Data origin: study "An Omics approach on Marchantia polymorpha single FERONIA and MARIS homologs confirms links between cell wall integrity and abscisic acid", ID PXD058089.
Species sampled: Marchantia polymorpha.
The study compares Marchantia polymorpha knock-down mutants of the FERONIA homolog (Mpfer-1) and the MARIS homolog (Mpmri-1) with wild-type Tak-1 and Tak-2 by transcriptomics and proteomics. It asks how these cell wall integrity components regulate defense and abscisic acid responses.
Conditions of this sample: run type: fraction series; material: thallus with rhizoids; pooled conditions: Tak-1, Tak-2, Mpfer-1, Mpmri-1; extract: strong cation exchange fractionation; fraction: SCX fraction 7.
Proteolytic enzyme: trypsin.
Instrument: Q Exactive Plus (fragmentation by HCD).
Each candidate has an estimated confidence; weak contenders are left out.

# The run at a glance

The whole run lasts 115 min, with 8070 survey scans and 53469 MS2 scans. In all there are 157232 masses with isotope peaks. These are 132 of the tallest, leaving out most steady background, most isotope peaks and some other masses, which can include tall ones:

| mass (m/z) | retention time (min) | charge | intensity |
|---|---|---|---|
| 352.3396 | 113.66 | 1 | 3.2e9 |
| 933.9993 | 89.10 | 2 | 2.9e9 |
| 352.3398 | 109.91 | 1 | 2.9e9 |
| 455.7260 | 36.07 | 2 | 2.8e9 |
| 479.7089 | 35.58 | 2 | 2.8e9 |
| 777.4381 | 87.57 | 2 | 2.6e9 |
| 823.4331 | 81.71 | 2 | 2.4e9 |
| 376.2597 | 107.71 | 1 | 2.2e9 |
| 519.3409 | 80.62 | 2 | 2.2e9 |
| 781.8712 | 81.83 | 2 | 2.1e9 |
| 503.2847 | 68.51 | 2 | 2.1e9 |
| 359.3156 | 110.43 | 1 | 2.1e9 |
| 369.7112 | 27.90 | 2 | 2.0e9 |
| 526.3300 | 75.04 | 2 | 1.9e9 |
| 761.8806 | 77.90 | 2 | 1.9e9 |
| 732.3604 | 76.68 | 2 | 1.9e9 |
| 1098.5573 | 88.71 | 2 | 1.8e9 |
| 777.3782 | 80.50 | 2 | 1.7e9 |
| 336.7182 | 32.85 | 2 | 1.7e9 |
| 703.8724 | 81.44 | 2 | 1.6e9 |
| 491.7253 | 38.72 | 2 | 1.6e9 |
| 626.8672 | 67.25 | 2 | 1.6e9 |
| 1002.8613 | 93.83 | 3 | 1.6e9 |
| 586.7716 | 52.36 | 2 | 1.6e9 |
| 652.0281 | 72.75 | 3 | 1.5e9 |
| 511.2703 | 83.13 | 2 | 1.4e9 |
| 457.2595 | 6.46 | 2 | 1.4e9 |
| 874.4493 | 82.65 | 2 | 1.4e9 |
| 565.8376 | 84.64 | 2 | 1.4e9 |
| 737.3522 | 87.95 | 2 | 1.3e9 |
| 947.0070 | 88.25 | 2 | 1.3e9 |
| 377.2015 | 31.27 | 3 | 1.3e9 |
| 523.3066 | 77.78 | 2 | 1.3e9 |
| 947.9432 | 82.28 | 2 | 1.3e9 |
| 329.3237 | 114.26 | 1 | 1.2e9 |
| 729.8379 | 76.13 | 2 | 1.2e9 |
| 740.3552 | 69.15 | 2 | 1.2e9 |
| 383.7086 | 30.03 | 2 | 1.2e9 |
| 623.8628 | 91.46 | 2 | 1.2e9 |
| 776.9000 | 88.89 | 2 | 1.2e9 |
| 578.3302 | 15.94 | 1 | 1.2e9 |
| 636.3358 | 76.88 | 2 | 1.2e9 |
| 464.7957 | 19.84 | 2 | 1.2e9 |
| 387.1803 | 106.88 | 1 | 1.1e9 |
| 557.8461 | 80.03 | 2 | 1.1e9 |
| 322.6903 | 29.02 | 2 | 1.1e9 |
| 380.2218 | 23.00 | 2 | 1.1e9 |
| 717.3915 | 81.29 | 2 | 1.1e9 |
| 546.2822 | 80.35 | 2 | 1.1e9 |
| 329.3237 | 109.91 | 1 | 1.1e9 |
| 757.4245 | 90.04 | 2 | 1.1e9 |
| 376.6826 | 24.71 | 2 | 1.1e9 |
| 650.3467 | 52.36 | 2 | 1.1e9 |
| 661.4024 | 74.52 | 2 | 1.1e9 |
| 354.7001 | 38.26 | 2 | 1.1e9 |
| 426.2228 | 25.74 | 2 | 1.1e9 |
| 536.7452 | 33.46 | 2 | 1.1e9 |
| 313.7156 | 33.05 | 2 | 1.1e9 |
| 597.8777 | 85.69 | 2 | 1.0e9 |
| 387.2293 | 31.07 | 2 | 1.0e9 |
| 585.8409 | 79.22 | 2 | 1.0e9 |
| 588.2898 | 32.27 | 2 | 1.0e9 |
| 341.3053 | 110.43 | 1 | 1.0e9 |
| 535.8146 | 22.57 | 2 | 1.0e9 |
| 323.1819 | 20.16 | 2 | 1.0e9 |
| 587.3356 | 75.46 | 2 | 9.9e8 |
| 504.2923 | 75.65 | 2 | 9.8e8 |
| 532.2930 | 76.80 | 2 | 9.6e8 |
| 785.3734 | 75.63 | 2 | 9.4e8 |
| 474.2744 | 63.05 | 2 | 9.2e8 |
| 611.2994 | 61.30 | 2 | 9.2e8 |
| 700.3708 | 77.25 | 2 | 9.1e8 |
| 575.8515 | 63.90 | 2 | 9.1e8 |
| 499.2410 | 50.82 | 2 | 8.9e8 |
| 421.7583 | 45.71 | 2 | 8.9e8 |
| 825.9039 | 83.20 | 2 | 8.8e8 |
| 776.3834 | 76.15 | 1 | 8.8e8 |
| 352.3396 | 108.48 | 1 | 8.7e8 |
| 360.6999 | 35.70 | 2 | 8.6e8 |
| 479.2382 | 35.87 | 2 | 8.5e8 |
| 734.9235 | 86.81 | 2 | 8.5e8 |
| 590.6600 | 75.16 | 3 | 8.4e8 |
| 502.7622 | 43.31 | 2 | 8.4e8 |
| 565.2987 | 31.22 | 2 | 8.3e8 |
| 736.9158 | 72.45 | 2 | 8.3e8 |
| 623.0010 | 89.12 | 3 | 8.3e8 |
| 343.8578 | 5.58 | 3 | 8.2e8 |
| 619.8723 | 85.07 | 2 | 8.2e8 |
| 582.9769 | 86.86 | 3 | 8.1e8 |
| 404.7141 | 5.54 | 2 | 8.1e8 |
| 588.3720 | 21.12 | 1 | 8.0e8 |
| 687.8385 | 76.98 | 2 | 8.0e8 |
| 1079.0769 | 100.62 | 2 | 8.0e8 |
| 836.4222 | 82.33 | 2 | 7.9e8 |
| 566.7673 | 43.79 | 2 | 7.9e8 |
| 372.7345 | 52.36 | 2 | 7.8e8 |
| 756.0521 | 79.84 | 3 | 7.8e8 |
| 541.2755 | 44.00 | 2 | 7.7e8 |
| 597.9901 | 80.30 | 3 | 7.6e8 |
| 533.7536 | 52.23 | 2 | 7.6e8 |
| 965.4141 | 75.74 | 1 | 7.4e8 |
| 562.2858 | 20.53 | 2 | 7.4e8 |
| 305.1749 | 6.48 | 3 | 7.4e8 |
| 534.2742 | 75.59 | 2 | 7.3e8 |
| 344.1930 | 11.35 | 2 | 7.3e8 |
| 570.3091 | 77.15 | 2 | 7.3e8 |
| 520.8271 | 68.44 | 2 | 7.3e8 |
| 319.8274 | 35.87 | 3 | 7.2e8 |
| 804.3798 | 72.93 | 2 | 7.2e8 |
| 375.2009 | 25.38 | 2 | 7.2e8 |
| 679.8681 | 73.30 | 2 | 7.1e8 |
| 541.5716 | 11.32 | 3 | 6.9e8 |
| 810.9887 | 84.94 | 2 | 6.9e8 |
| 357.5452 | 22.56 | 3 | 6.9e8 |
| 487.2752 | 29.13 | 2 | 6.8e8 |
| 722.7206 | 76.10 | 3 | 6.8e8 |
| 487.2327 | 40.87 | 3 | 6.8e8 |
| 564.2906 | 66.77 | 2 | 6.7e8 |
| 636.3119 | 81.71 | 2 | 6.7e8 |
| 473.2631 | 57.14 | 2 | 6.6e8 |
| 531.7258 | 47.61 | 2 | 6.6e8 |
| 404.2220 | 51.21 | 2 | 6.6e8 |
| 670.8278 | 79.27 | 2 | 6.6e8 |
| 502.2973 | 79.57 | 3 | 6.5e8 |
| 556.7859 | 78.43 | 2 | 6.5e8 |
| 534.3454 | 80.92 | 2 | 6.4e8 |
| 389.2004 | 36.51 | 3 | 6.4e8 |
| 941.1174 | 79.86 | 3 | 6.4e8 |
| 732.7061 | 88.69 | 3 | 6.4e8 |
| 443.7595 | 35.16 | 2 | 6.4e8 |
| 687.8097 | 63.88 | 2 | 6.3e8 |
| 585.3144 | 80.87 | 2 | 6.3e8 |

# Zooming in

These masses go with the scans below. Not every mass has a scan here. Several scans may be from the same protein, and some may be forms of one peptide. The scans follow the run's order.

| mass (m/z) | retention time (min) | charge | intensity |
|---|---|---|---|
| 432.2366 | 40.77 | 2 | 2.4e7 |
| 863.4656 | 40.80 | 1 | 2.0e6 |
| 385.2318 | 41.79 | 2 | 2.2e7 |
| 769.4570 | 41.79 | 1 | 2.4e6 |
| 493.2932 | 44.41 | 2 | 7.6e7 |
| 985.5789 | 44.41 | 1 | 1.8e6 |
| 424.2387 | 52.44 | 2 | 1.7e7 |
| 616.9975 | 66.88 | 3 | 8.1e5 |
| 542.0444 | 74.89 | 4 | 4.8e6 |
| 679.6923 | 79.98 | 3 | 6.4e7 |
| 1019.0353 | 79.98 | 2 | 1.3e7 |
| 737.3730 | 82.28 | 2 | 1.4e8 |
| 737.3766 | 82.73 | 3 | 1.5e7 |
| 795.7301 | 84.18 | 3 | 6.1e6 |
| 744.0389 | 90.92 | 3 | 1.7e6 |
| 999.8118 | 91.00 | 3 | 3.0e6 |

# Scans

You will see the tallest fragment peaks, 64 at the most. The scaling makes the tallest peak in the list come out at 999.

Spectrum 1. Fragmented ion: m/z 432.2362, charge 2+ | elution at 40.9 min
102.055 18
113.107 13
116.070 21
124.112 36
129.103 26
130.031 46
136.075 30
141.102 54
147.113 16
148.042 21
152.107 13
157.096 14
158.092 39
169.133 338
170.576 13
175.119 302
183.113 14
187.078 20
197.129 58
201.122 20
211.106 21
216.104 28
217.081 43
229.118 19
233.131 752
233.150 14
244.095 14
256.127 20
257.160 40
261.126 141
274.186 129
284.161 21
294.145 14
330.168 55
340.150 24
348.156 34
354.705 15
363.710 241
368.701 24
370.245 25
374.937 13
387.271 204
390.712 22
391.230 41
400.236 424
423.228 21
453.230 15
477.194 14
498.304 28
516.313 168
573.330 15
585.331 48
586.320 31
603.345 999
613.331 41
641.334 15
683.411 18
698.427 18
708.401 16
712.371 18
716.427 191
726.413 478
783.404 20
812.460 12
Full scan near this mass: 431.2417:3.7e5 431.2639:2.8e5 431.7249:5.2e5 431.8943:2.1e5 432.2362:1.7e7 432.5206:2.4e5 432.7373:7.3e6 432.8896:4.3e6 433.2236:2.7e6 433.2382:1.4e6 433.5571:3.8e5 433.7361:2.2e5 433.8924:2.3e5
Top hit: M(+15.99)LSELVR - confident, 99%
Protein: CobW C-terminal domain-containing protein (AXG93_620s1220, A0A176VT33)
Fragment matches: 175.119 [y1]; 274.186 [y2]; 387.271 [y3]; 516.313 [y4]; 603.345 [y5]; 716.427 [y6]; 261.126 [b2]; 348.156 [b3]; 158.092 [y1-NH3]; 257.160 [y2-NH3]; 370.245 [y3-NH3]; 498.304 [y4-H2O]; 585.331 [y5-H2O]; 586.320 [y5-NH3]; 197.129 [b2-CH4SO]; 284.161 [b3-CH4SO]; 233.131 [a2]; 400.236 [precursor-CH4SO^2+]; 423.228 [precursor-H2O^2+]; 183.113 [int(LS-H2O)]; 201.122 [int(LS)]; 217.081 [int(SE)]; 102.055 [E immonium]

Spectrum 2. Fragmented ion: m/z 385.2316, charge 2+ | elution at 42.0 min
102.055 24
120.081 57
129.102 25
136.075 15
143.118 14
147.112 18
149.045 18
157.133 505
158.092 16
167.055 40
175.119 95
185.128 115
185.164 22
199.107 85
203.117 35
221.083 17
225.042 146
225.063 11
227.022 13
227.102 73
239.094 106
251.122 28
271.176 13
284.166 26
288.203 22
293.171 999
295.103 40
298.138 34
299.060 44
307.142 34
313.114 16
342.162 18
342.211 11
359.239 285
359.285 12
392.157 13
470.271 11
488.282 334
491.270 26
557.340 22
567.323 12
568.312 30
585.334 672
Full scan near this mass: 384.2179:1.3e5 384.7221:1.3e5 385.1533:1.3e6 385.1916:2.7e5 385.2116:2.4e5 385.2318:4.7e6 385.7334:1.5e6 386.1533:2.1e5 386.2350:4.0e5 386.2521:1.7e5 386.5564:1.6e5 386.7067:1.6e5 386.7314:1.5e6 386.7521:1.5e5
Top hit: ALPEALR - confident, 99%
Protein: Uncharacterized protein (AXG93_399s1250, A0A176WL04)
Fragment matches: 175.119 [y1]; 288.203 [y2]; 359.239 [y3]; 488.282 [y4]; 585.334 [y5]; 293.171 [y5^2+]; 185.128 [b2]; 158.092 [y1-NH3]; 271.176 [y2-NH3]; 342.211 [y3-NH3]; 470.271 [y4-H2O]; 567.323 [y5-H2O]; 568.312 [y5-NH3]; 284.166 [y5-H2O^2+]; 157.133 [a2]; 199.107 [int(PE-CO)]; 227.102 [int(PE)]; 298.138 [int(PEA)]; 102.055 [E immonium]

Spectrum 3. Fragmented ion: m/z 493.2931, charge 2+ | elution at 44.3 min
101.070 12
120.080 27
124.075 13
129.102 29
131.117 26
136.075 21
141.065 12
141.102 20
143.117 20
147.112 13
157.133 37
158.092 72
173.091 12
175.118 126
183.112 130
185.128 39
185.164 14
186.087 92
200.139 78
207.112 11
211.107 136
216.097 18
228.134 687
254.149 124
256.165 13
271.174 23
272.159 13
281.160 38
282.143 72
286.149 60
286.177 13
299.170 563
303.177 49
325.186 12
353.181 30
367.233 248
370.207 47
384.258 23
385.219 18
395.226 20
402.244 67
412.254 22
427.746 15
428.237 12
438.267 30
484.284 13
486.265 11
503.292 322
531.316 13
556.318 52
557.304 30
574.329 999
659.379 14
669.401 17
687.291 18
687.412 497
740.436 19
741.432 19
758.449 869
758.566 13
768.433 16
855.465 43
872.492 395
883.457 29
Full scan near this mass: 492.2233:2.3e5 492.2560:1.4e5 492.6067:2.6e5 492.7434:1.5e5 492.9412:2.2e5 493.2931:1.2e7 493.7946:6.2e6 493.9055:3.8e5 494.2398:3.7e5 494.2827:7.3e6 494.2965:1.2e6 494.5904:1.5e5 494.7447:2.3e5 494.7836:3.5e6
Top hit: INALATVQR - confident, 99%
Protein: CobW C-terminal domain-containing protein (AXG93_620s1220, A0A176VT33)
Fragment matches: 175.118 [y1]; 303.177 [y2]; 402.244 [y3]; 503.292 [y4]; 574.329 [y5]; 687.412 [y6]; 758.449 [y7]; 872.492 [y8]; 228.134 [b2]; 299.170 [b3]; 412.254 [b4]; 158.092 [y1-NH3]; 286.149 [y2-NH3]; 385.219 [y3-NH3]; 486.265 [y4-NH3]; 556.318 [y5-H2O]; 557.304 [y5-NH3]; 669.401 [y6-H2O]; 740.436 [y7-H2O]; 855.465 [y8-NH3]; 427.746 [y8-H2O^2+]; 428.237 [y8-NH3^2+]; 211.107 [b2-NH3]; 281.160 [b3-H2O]; 282.143 [b3-NH3]; 395.226 [b4-NH3]; 200.139 [a2]; 271.174 [a3]; 384.258 [a4]; 484.284 [precursor-H2O^2+]; 157.133 [int(AL-CO)]; 173.091 [int(AT)]; 185.128 [int(AL)]; 186.087 [int(NA)]; 254.149 [int(ATV-H2O)]; 256.165 [int(ALA)]; 272.159 [int(ATV)]; 286.177 [int(LAT)]; 370.207 [int(NALA)]; 101.070 [Q immonium]

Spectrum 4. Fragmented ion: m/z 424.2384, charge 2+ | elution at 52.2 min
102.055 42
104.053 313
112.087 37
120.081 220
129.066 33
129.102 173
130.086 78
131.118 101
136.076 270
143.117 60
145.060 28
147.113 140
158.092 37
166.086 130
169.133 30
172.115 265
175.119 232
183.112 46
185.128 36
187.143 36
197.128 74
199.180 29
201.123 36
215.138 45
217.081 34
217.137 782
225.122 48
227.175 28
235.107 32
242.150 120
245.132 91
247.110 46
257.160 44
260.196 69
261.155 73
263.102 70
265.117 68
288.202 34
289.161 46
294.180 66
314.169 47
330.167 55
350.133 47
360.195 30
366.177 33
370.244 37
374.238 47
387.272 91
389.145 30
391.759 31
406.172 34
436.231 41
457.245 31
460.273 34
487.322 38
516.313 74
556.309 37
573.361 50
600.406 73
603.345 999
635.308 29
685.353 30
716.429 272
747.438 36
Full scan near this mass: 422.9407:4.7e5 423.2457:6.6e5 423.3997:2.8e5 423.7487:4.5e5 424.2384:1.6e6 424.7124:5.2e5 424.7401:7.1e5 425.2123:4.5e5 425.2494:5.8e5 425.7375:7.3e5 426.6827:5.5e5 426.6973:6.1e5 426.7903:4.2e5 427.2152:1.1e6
Relative to scan 1, the neutral mass is about 16.00 Da lighter. Recurring here: scan 1's y1, y3, y4, y5 and y6. Shifted by that mass: scan 1's b2 to 245.132.
Top hit: MLSELVR - confident, 99%
Protein: CobW C-terminal domain-containing protein (AXG93_620s1220, A0A176VT33)
Fragment matches: 175.119 [y1]; 387.272 [y3]; 516.313 [y4]; 603.345 [y5]; 716.429 [y6]; 245.132 [b2]; 158.092 [y1-NH3]; 257.160 [y2-NH3]; 370.244 [y3-NH3]; 217.137 [a2]; 183.112 [int(LS-H2O)]; 201.123 [int(LS)]; 217.081 [int(SE)]; 330.167 [int(LSE)]; 102.055 [E immonium]; 104.053 [M immonium]; 112.087 [R-NH3 immonium]

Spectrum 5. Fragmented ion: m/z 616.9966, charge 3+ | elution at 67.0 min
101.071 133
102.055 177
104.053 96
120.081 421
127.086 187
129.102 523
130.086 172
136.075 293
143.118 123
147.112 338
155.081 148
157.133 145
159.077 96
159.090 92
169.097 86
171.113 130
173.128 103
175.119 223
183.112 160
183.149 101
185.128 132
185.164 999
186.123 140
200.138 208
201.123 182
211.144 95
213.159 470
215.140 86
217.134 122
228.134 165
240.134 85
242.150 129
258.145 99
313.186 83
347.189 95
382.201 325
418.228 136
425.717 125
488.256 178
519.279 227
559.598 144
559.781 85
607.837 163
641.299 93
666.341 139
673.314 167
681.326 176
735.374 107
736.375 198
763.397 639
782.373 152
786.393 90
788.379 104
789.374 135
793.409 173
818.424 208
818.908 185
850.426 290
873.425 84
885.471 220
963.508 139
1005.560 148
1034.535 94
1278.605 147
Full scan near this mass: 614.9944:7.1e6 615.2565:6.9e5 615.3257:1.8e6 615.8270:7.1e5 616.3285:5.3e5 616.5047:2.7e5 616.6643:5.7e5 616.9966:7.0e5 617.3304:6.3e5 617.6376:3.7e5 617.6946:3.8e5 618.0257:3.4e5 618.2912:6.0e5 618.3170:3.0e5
Top hit: LVASAKDEALSPFTAAEK picked at isotope +1 - confident, 99%
Protein: Replication factor C subunit 1 (AXG93_4697s1070, A0A176VQ97)
Fragment matches: 147.112 [y1]; 347.189 [y3]; 418.228 [y4]; 519.279 [y5]; 666.341 [y6]; 763.397 [y7]; 382.201 [y7^2+]; 850.426 [y8]; 425.717 [y8^2+]; 963.508 [y9]; 1034.535 [y10]; 1278.605 [y12]; 818.424 [y16^2+]; 213.159 [b2]; 885.471 [b9]; 129.102 [y1-H2O]; 130.086 [y1-NH3]; 258.145 [y2-H2O]; 185.164 [a2]; 143.118 [int(VA-CO)]; 157.133 [int(AL-CO)]; 159.077 [int(AS)]; 171.113 [int(VA)]; 173.128 [int(LS-CO)]; 183.112 [int(LS-H2O)]; 185.128 [int(AL)]; 200.138 [int(AK)]; 201.123 [int(LS)]; 102.055 [E immonium]; 120.081 [F immonium]

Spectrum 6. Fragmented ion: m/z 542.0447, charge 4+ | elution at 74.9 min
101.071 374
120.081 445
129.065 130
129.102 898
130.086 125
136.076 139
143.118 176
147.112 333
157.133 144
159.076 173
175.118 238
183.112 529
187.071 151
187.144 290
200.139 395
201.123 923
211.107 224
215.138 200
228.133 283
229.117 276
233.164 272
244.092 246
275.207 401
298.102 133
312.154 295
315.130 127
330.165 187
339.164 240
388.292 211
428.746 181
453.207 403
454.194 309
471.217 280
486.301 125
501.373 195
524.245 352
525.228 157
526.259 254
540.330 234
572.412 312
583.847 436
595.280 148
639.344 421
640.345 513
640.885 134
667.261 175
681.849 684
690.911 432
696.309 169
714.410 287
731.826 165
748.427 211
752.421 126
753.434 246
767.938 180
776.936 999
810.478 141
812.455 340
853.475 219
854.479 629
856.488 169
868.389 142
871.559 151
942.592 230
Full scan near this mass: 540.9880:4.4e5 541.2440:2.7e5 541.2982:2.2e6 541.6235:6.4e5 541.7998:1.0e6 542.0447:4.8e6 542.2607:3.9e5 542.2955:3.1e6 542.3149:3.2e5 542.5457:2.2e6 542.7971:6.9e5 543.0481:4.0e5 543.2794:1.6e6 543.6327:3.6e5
Top hit: QVQDAAGDTLSHADALALIKK - confident, 99%
Protein: Uncharacterized protein (AXG93_399s1250, A0A176WL04)
Fragment matches: 147.112 [y1]; 275.207 [y2]; 388.292 [y3]; 501.373 [y4]; 572.412 [y5]; 871.559 [y8]; 942.592 [y9]; 540.330 [y10^2+]; 583.847 [y11^2+]; 690.911 [y13^2+]; 748.427 [y14^2+]; 776.936 [y15^2+]; 812.455 [y16^2+]; 228.133 [b2]; 471.217 [b4]; 129.102 [y1-H2O]; 130.086 [y1-NH3]; 767.938 [y15-H2O^2+]; 211.107 [b2-NH3]; 339.164 [b3-NH3]; 453.207 [b4-H2O]; 454.194 [b4-NH3]; 524.245 [b5-H2O]; 525.228 [b5-NH3]; 595.280 [b6-H2O]; 696.309 [b14-H2O^2+]; 731.826 [b15-H2O^2+]; 101.071 [a1]; 200.139 [a2]; 129.065 [int(AG)]; 159.076 [int(DA-CO)]; 183.112 [int(LS-H2O)]; 187.071 [int(DA)]; 187.144 [int(TL-CO)]; 201.123 [int(LS)]; 215.138 [int(TL)]; 244.092 [int(QD)]; 315.130 [int(QDA)]
Apparently also in the isolation window: DITILTYSR/2 at m/z 541.30, with 175.118 [y1]; 229.117 [b2]; 330.165 [b3]; 526.259 [y4]; 639.344 [y5]; 853.475 [y7]

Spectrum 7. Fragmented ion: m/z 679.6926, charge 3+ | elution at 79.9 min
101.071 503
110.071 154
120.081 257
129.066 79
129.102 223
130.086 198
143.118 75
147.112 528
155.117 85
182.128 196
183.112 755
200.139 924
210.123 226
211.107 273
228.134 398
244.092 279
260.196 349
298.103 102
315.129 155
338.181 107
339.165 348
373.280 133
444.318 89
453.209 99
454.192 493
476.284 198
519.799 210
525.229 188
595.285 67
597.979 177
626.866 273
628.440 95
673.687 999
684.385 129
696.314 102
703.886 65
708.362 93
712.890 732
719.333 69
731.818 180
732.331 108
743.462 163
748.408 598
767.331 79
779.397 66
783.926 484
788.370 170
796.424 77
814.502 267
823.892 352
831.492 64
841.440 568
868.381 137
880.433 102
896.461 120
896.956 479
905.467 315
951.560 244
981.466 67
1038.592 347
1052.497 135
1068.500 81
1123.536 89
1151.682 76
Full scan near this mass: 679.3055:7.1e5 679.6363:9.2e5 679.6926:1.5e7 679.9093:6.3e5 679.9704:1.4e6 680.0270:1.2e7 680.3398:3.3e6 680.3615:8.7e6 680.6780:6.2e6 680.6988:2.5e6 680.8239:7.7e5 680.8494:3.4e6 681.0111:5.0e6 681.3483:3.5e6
Compared with scan 6, this peptide measures about 128.09 Da lighter. The peaks in common include that scan's b2 and y1. Shifted by that mass: that scan's y3 to 260.196 (y2 here), y4 to 373.280 (y3 here), y5 to 444.318 (y4 here), y8 to 743.462 (y7 here), y9 to 814.502 (y8 here).
Top hit: QVQDAAGDTLSHADALALIK - confident, 99%
Protein: Uncharacterized protein (AXG93_399s1250, A0A176WL04)
Fragment matches: 147.112 [y1]; 260.196 [y2]; 373.280 [y3]; 444.318 [y4]; 628.440 [y6]; 743.462 [y7]; 814.502 [y8]; 951.560 [y9]; 476.284 [y9^2+]; 1038.592 [y10]; 519.799 [y10^2+]; 1151.682 [y11]; 626.866 [y12^2+]; 684.385 [y13^2+]; 712.890 [y14^2+]; 748.408 [y15^2+]; 783.926 [y16^2+]; 841.440 [y17^2+]; 905.467 [y18^2+]; 228.134 [b2]; 129.102 [y1-H2O]; 130.086 [y1-NH3]; 703.886 [y14-H2O^2+]; 896.461 [y18-H2O^2+]; 896.956 [y18-NH3^2+]; 210.123 [b2-H2O]; 211.107 [b2-NH3]; 338.181 [b3-H2O]; 339.165 [b3-NH3]; 453.209 [b4-H2O]; 454.192 [b4-NH3]; 525.229 [b5-NH3]; 595.285 [b6-H2O]; 767.331 [b8-H2O]; 868.381 [b9-H2O]; 981.466 [b10-H2O]; 1068.500 [b11-H2O]; 696.314 [b14-H2O^2+]; 788.370 [b16-H2O^2+]; 823.892 [b17-H2O^2+]; 880.433 [b18-H2O^2+]; 101.071 [a1]; 200.139 [a2]; 673.687 [precursor-H2O^3+]; 129.066 [int(AG)]; 244.092 [int(QD)]; 315.129 [int(QDA)]; 110.071 [H immonium]

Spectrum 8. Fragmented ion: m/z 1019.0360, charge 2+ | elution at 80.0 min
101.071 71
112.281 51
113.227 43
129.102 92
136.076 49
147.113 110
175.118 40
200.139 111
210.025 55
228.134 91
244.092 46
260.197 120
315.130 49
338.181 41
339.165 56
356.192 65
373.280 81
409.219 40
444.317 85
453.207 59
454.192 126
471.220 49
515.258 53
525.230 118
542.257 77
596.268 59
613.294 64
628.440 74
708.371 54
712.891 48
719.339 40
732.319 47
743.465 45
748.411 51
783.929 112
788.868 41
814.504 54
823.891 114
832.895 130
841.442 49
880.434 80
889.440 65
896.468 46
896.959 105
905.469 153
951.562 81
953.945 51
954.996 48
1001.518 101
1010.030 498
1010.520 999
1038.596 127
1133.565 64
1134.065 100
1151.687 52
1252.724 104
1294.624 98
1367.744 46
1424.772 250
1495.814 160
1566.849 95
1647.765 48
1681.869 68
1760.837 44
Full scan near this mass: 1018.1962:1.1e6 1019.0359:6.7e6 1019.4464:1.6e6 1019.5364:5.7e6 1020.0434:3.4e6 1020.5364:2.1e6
The same neutral mass as scan 7, at another charge and at about the same time. The peaks in common include that scan's y9, y10, y11, y14^2+, y15^2+, y16^2+, y17^2+ and y18^2+.
Top hit: QVQDAAGDTLSHADALALIK - confident, 99%
Protein: Uncharacterized protein (AXG93_399s1250, A0A176WL04)
Fragment matches: 147.113 [y1]; 260.197 [y2]; 373.280 [y3]; 444.317 [y4]; 628.440 [y6]; 743.465 [y7]; 814.504 [y8]; 951.562 [y9]; 1038.596 [y10]; 1151.687 [y11]; 1252.724 [y12]; 1367.744 [y13]; 1424.772 [y14]; 712.891 [y14^2+]; 1495.814 [y15]; 748.411 [y15^2+]; 1566.849 [y16]; 783.929 [y16^2+]; 1681.869 [y17]; 841.442 [y17^2+]; 905.469 [y18^2+]; 954.996 [y19^2+]; 228.134 [b2]; 356.192 [b3]; 471.220 [b4]; 542.257 [b5]; 613.294 [b6]; 832.895 [b17^2+]; 889.440 [b18^2+]; 129.102 [y1-H2O]; 896.468 [y18-H2O^2+]; 896.959 [y18-NH3^2+]; 338.181 [b3-H2O]; 339.165 [b3-NH3]; 453.207 [b4-H2O]; 454.192 [b4-NH3]; 525.230 [b5-NH3]; 596.268 [b6-NH3]; 732.319 [b15-NH3^2+]; 788.868 [b16-NH3^2+]; 1647.765 [b17-NH3]; 823.891 [b17-H2O^2+]; 1760.837 [b18-NH3]; 880.434 [b18-H2O^2+]; 101.071 [a1]; 200.139 [a2]; 1010.030 [precursor-H2O^2+]; 1010.520 [precursor-NH3^2+]; 244.092 [int(QD)]; 315.130 [int(QDA)]; 409.219 [int(LSHA)]

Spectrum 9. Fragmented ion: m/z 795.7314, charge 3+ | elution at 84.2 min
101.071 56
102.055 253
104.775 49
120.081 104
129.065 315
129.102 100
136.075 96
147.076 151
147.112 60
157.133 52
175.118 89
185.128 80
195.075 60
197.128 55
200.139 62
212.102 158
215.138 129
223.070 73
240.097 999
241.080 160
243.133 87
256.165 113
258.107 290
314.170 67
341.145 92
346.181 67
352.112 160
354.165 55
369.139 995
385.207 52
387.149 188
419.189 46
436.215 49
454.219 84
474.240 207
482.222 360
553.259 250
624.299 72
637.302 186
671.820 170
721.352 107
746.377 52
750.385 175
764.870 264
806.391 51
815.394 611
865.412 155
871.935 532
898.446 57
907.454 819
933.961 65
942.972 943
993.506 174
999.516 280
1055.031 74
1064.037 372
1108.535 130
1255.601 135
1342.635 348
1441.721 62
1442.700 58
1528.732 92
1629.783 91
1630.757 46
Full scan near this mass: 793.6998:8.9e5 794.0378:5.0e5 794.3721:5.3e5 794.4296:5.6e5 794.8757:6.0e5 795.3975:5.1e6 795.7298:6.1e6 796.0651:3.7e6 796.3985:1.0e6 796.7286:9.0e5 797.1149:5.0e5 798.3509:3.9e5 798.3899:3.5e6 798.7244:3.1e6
Top hit: EQELAALTSVSFDKDLYGAGNR picked at isotope +1 - confident, 99%
Protein: Obg-like ATPase 1 (AXG93_4905s1210, A0A176VJC2)
Fragment matches: 175.118 [y1]; 346.181 [y3]; 474.240 [y5]; 637.302 [y6]; 750.385 [y7]; 865.412 [y8]; 993.506 [y9]; 1108.535 [y10]; 1255.601 [y11]; 1342.635 [y12]; 671.820 [y12^2+]; 721.352 [y13^2+]; 1528.732 [y14]; 764.870 [y14^2+]; 1629.783 [y15]; 815.394 [y15^2+]; 871.935 [y16^2+]; 907.454 [y17^2+]; 942.972 [y18^2+]; 999.516 [y19^2+]; 1064.037 [y20^2+]; 258.107 [b2]; 387.149 [b3]; 806.391 [y15-H2O^2+]; 898.446 [y17-H2O^2+]; 933.961 [y18-H2O^2+]; 1055.031 [y20-H2O^2+]; 240.097 [b2-H2O]; 241.080 [b2-NH3]; 369.139 [b3-H2O]; 482.222 [b4-H2O]; 553.259 [b5-H2O]; 624.299 [b6-H2O]; 102.055 [a1]; 129.065 [int(GA)]; 157.133 [int(LA-CO)]; 185.128 [int(LA)]; 197.128 [int(LT-H2O)]; 215.138 [int(LT)]; 243.133 [int(EL)]; 256.165 [int(LAA)]; 314.170 [int(ELA)]; 385.207 [int(ELAA)]; 101.071 [Q immonium]; 120.081 [F immonium]; 136.075 [Y immonium]

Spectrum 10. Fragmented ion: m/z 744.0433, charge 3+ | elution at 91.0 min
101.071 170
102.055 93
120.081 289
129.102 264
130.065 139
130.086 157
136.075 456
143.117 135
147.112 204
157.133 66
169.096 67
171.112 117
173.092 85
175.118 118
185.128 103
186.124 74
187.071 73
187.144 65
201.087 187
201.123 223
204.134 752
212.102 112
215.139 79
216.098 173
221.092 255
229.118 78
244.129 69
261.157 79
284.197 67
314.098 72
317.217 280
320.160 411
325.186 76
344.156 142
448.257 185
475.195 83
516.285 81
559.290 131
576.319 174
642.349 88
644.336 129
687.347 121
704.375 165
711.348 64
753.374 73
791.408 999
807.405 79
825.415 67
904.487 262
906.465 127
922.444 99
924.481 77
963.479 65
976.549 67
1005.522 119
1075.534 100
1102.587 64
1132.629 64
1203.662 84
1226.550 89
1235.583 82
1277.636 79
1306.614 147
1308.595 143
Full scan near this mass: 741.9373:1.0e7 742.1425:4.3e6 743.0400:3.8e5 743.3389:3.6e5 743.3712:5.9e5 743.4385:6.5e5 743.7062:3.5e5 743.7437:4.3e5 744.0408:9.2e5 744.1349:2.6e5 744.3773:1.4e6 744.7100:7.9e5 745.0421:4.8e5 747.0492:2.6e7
Top hit: YGVLTFSGVADDTLSQQMLGK - confident, 99%
Protein: SOUL heme-binding protein (Mp_6g15510, A0AAF6BSD3)
Fragment matches: 147.112 [y1]; 204.134 [y2]; 317.217 [y3]; 448.257 [y4]; 576.319 [y5]; 704.375 [y6]; 791.408 [y7]; 904.487 [y8]; 1235.583 [y11]; 1306.614 [y12]; 221.092 [b2]; 320.160 [b3]; 825.415 [b8]; 924.481 [b9]; 129.102 [y1-H2O]; 130.086 [y1-NH3]; 186.124 [y2-H2O]; 559.290 [y5-NH3]; 687.347 [y6-NH3]; 516.285 [b5-H2O]; 807.405 [b8-H2O]; 906.465 [b9-H2O]; 1308.595 [b13-H2O]; 143.117 [int(VA-CO)]; 171.112 [int(VA)]; 187.071 [int(AD)]; 187.144 [int(LT-CO)]; 201.123 [int(LS)]; 215.139 [int(LT)]; 216.098 [int(SQ)]; 244.129 [int(SGV)]; 344.156 [int(SQQ)]; 475.195 [int(SQQM)]; 101.071 [Q immonium]; 120.081 [F immonium]; 136.075 [Y immonium]

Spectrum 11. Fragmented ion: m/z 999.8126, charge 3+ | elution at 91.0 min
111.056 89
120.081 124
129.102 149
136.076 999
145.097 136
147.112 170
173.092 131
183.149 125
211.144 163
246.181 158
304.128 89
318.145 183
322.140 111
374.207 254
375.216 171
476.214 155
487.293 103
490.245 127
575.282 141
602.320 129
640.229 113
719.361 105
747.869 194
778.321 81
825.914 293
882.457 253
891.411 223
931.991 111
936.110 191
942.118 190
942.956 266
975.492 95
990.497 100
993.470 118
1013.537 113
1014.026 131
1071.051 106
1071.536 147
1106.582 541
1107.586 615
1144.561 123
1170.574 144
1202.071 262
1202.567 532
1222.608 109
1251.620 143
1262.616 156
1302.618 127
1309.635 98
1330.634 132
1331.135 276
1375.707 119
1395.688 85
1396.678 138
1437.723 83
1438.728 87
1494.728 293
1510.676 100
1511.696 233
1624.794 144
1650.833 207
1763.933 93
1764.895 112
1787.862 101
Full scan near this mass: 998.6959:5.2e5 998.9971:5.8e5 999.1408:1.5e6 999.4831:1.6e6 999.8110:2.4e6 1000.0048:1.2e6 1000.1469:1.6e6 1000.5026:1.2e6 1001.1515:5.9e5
Top hit: ATYGTVDM(+15.99)DYVIGVGGYELEKVEDEVK picked at isotope +2 - confident, 99%
Protein: CobW C-terminal domain-containing protein (AXG93_620s1220, A0A176VT33)
Fragment matches: 147.112 [y1]; 246.181 [y2]; 490.245 [y4]; 975.492 [y8]; 1437.723 [y12]; 719.361 [y12^2+]; 1494.728 [y13]; 747.869 [y13^2+]; 1650.833 [y15]; 825.914 [y15^2+]; 1763.933 [y16]; 882.457 [y16^2+]; 931.991 [y17^2+]; 1013.537 [y18^2+]; 1071.051 [y19^2+]; 1144.561 [y20^2+]; 1202.071 [y21^2+]; 1251.620 [y22^2+]; 1330.634 [y24^2+]; 173.092 [b2]; 129.102 [y1-H2O]; 1071.536 [y9-NH3]; 318.145 [b3-H2O]; 476.214 [b5-H2O]; 575.282 [b6-H2O]; 145.097 [a2]; 993.470 [precursor-NH3^3+]; 304.128 [int(TYG-H2O)]; 322.140 [int(TYG)]; 136.076 [Y immonium]; 1202.567 [y21^2+ iso1]; 1331.135 [y24^2+ iso1]; 1438.728 [y12 iso1]

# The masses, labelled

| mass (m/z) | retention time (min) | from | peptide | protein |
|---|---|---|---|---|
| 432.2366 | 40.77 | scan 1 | M(+15.99)LSELVR | CobW C-terminal domain-containing protein (A0A176VT33) |
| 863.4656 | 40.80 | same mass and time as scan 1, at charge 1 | M(+15.99)LSELVR | CobW C-terminal domain-containing protein (A0A176VT33) |
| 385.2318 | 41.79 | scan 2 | ALPEALR | Uncharacterized protein (A0A176WL04) |
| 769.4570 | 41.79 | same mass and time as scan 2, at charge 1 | ALPEALR | Uncharacterized protein (A0A176WL04) |
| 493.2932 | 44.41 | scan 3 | INALATVQR | CobW C-terminal domain-containing protein (A0A176VT33) |
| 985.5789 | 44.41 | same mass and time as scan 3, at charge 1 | INALATVQR | CobW C-terminal domain-containing protein (A0A176VT33) |
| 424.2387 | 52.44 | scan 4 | MLSELVR | CobW C-terminal domain-containing protein (A0A176VT33) |
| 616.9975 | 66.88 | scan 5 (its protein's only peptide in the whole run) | LVASAKDEALSPFTAAEK picked at isotope +1 | Replication factor C subunit 1 (A0A176VQ97) (rests on one peptide) |
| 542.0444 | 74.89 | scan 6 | QVQDAAGDTLSHADALALIKK | Uncharacterized protein (A0A176WL04) |
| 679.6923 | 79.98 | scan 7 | QVQDAAGDTLSHADALALIK | Uncharacterized protein (A0A176WL04) |
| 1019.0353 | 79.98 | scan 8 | QVQDAAGDTLSHADALALIK | Uncharacterized protein (A0A176WL04) |
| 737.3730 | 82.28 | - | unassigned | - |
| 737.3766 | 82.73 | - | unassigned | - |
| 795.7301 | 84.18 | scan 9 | EQELAALTSVSFDKDLYGAGNR picked at isotope +1 | Obg-like ATPase 1 (A0A176VJC2) |
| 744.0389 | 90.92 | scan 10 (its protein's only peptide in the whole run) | YGVLTFSGVADDTLSQQMLGK | SOUL heme-binding protein (A0AAF6BSD3) (rests on one peptide) |
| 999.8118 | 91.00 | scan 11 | ATYGTVDM(+15.99)DYVIGVGGYELEKVEDEVK picked at isotope +2 | CobW C-terminal domain-containing protein (A0A176VT33) |

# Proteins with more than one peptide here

- Scans 1, 3, 4 and 11: 3 peptides of CobW C-terminal domain-containing protein (AXG93_620s1220, A0A176VT33). These scans cover residues 208-214 and 313-348 of its 504 residues.
- Scans 2, 6, 7 and 8: 3 peptides of Uncharacterized protein (AXG93_399s1250, A0A176WL04). These scans cover residues 2124-2144 and 2211-2217 of its 2243 residues.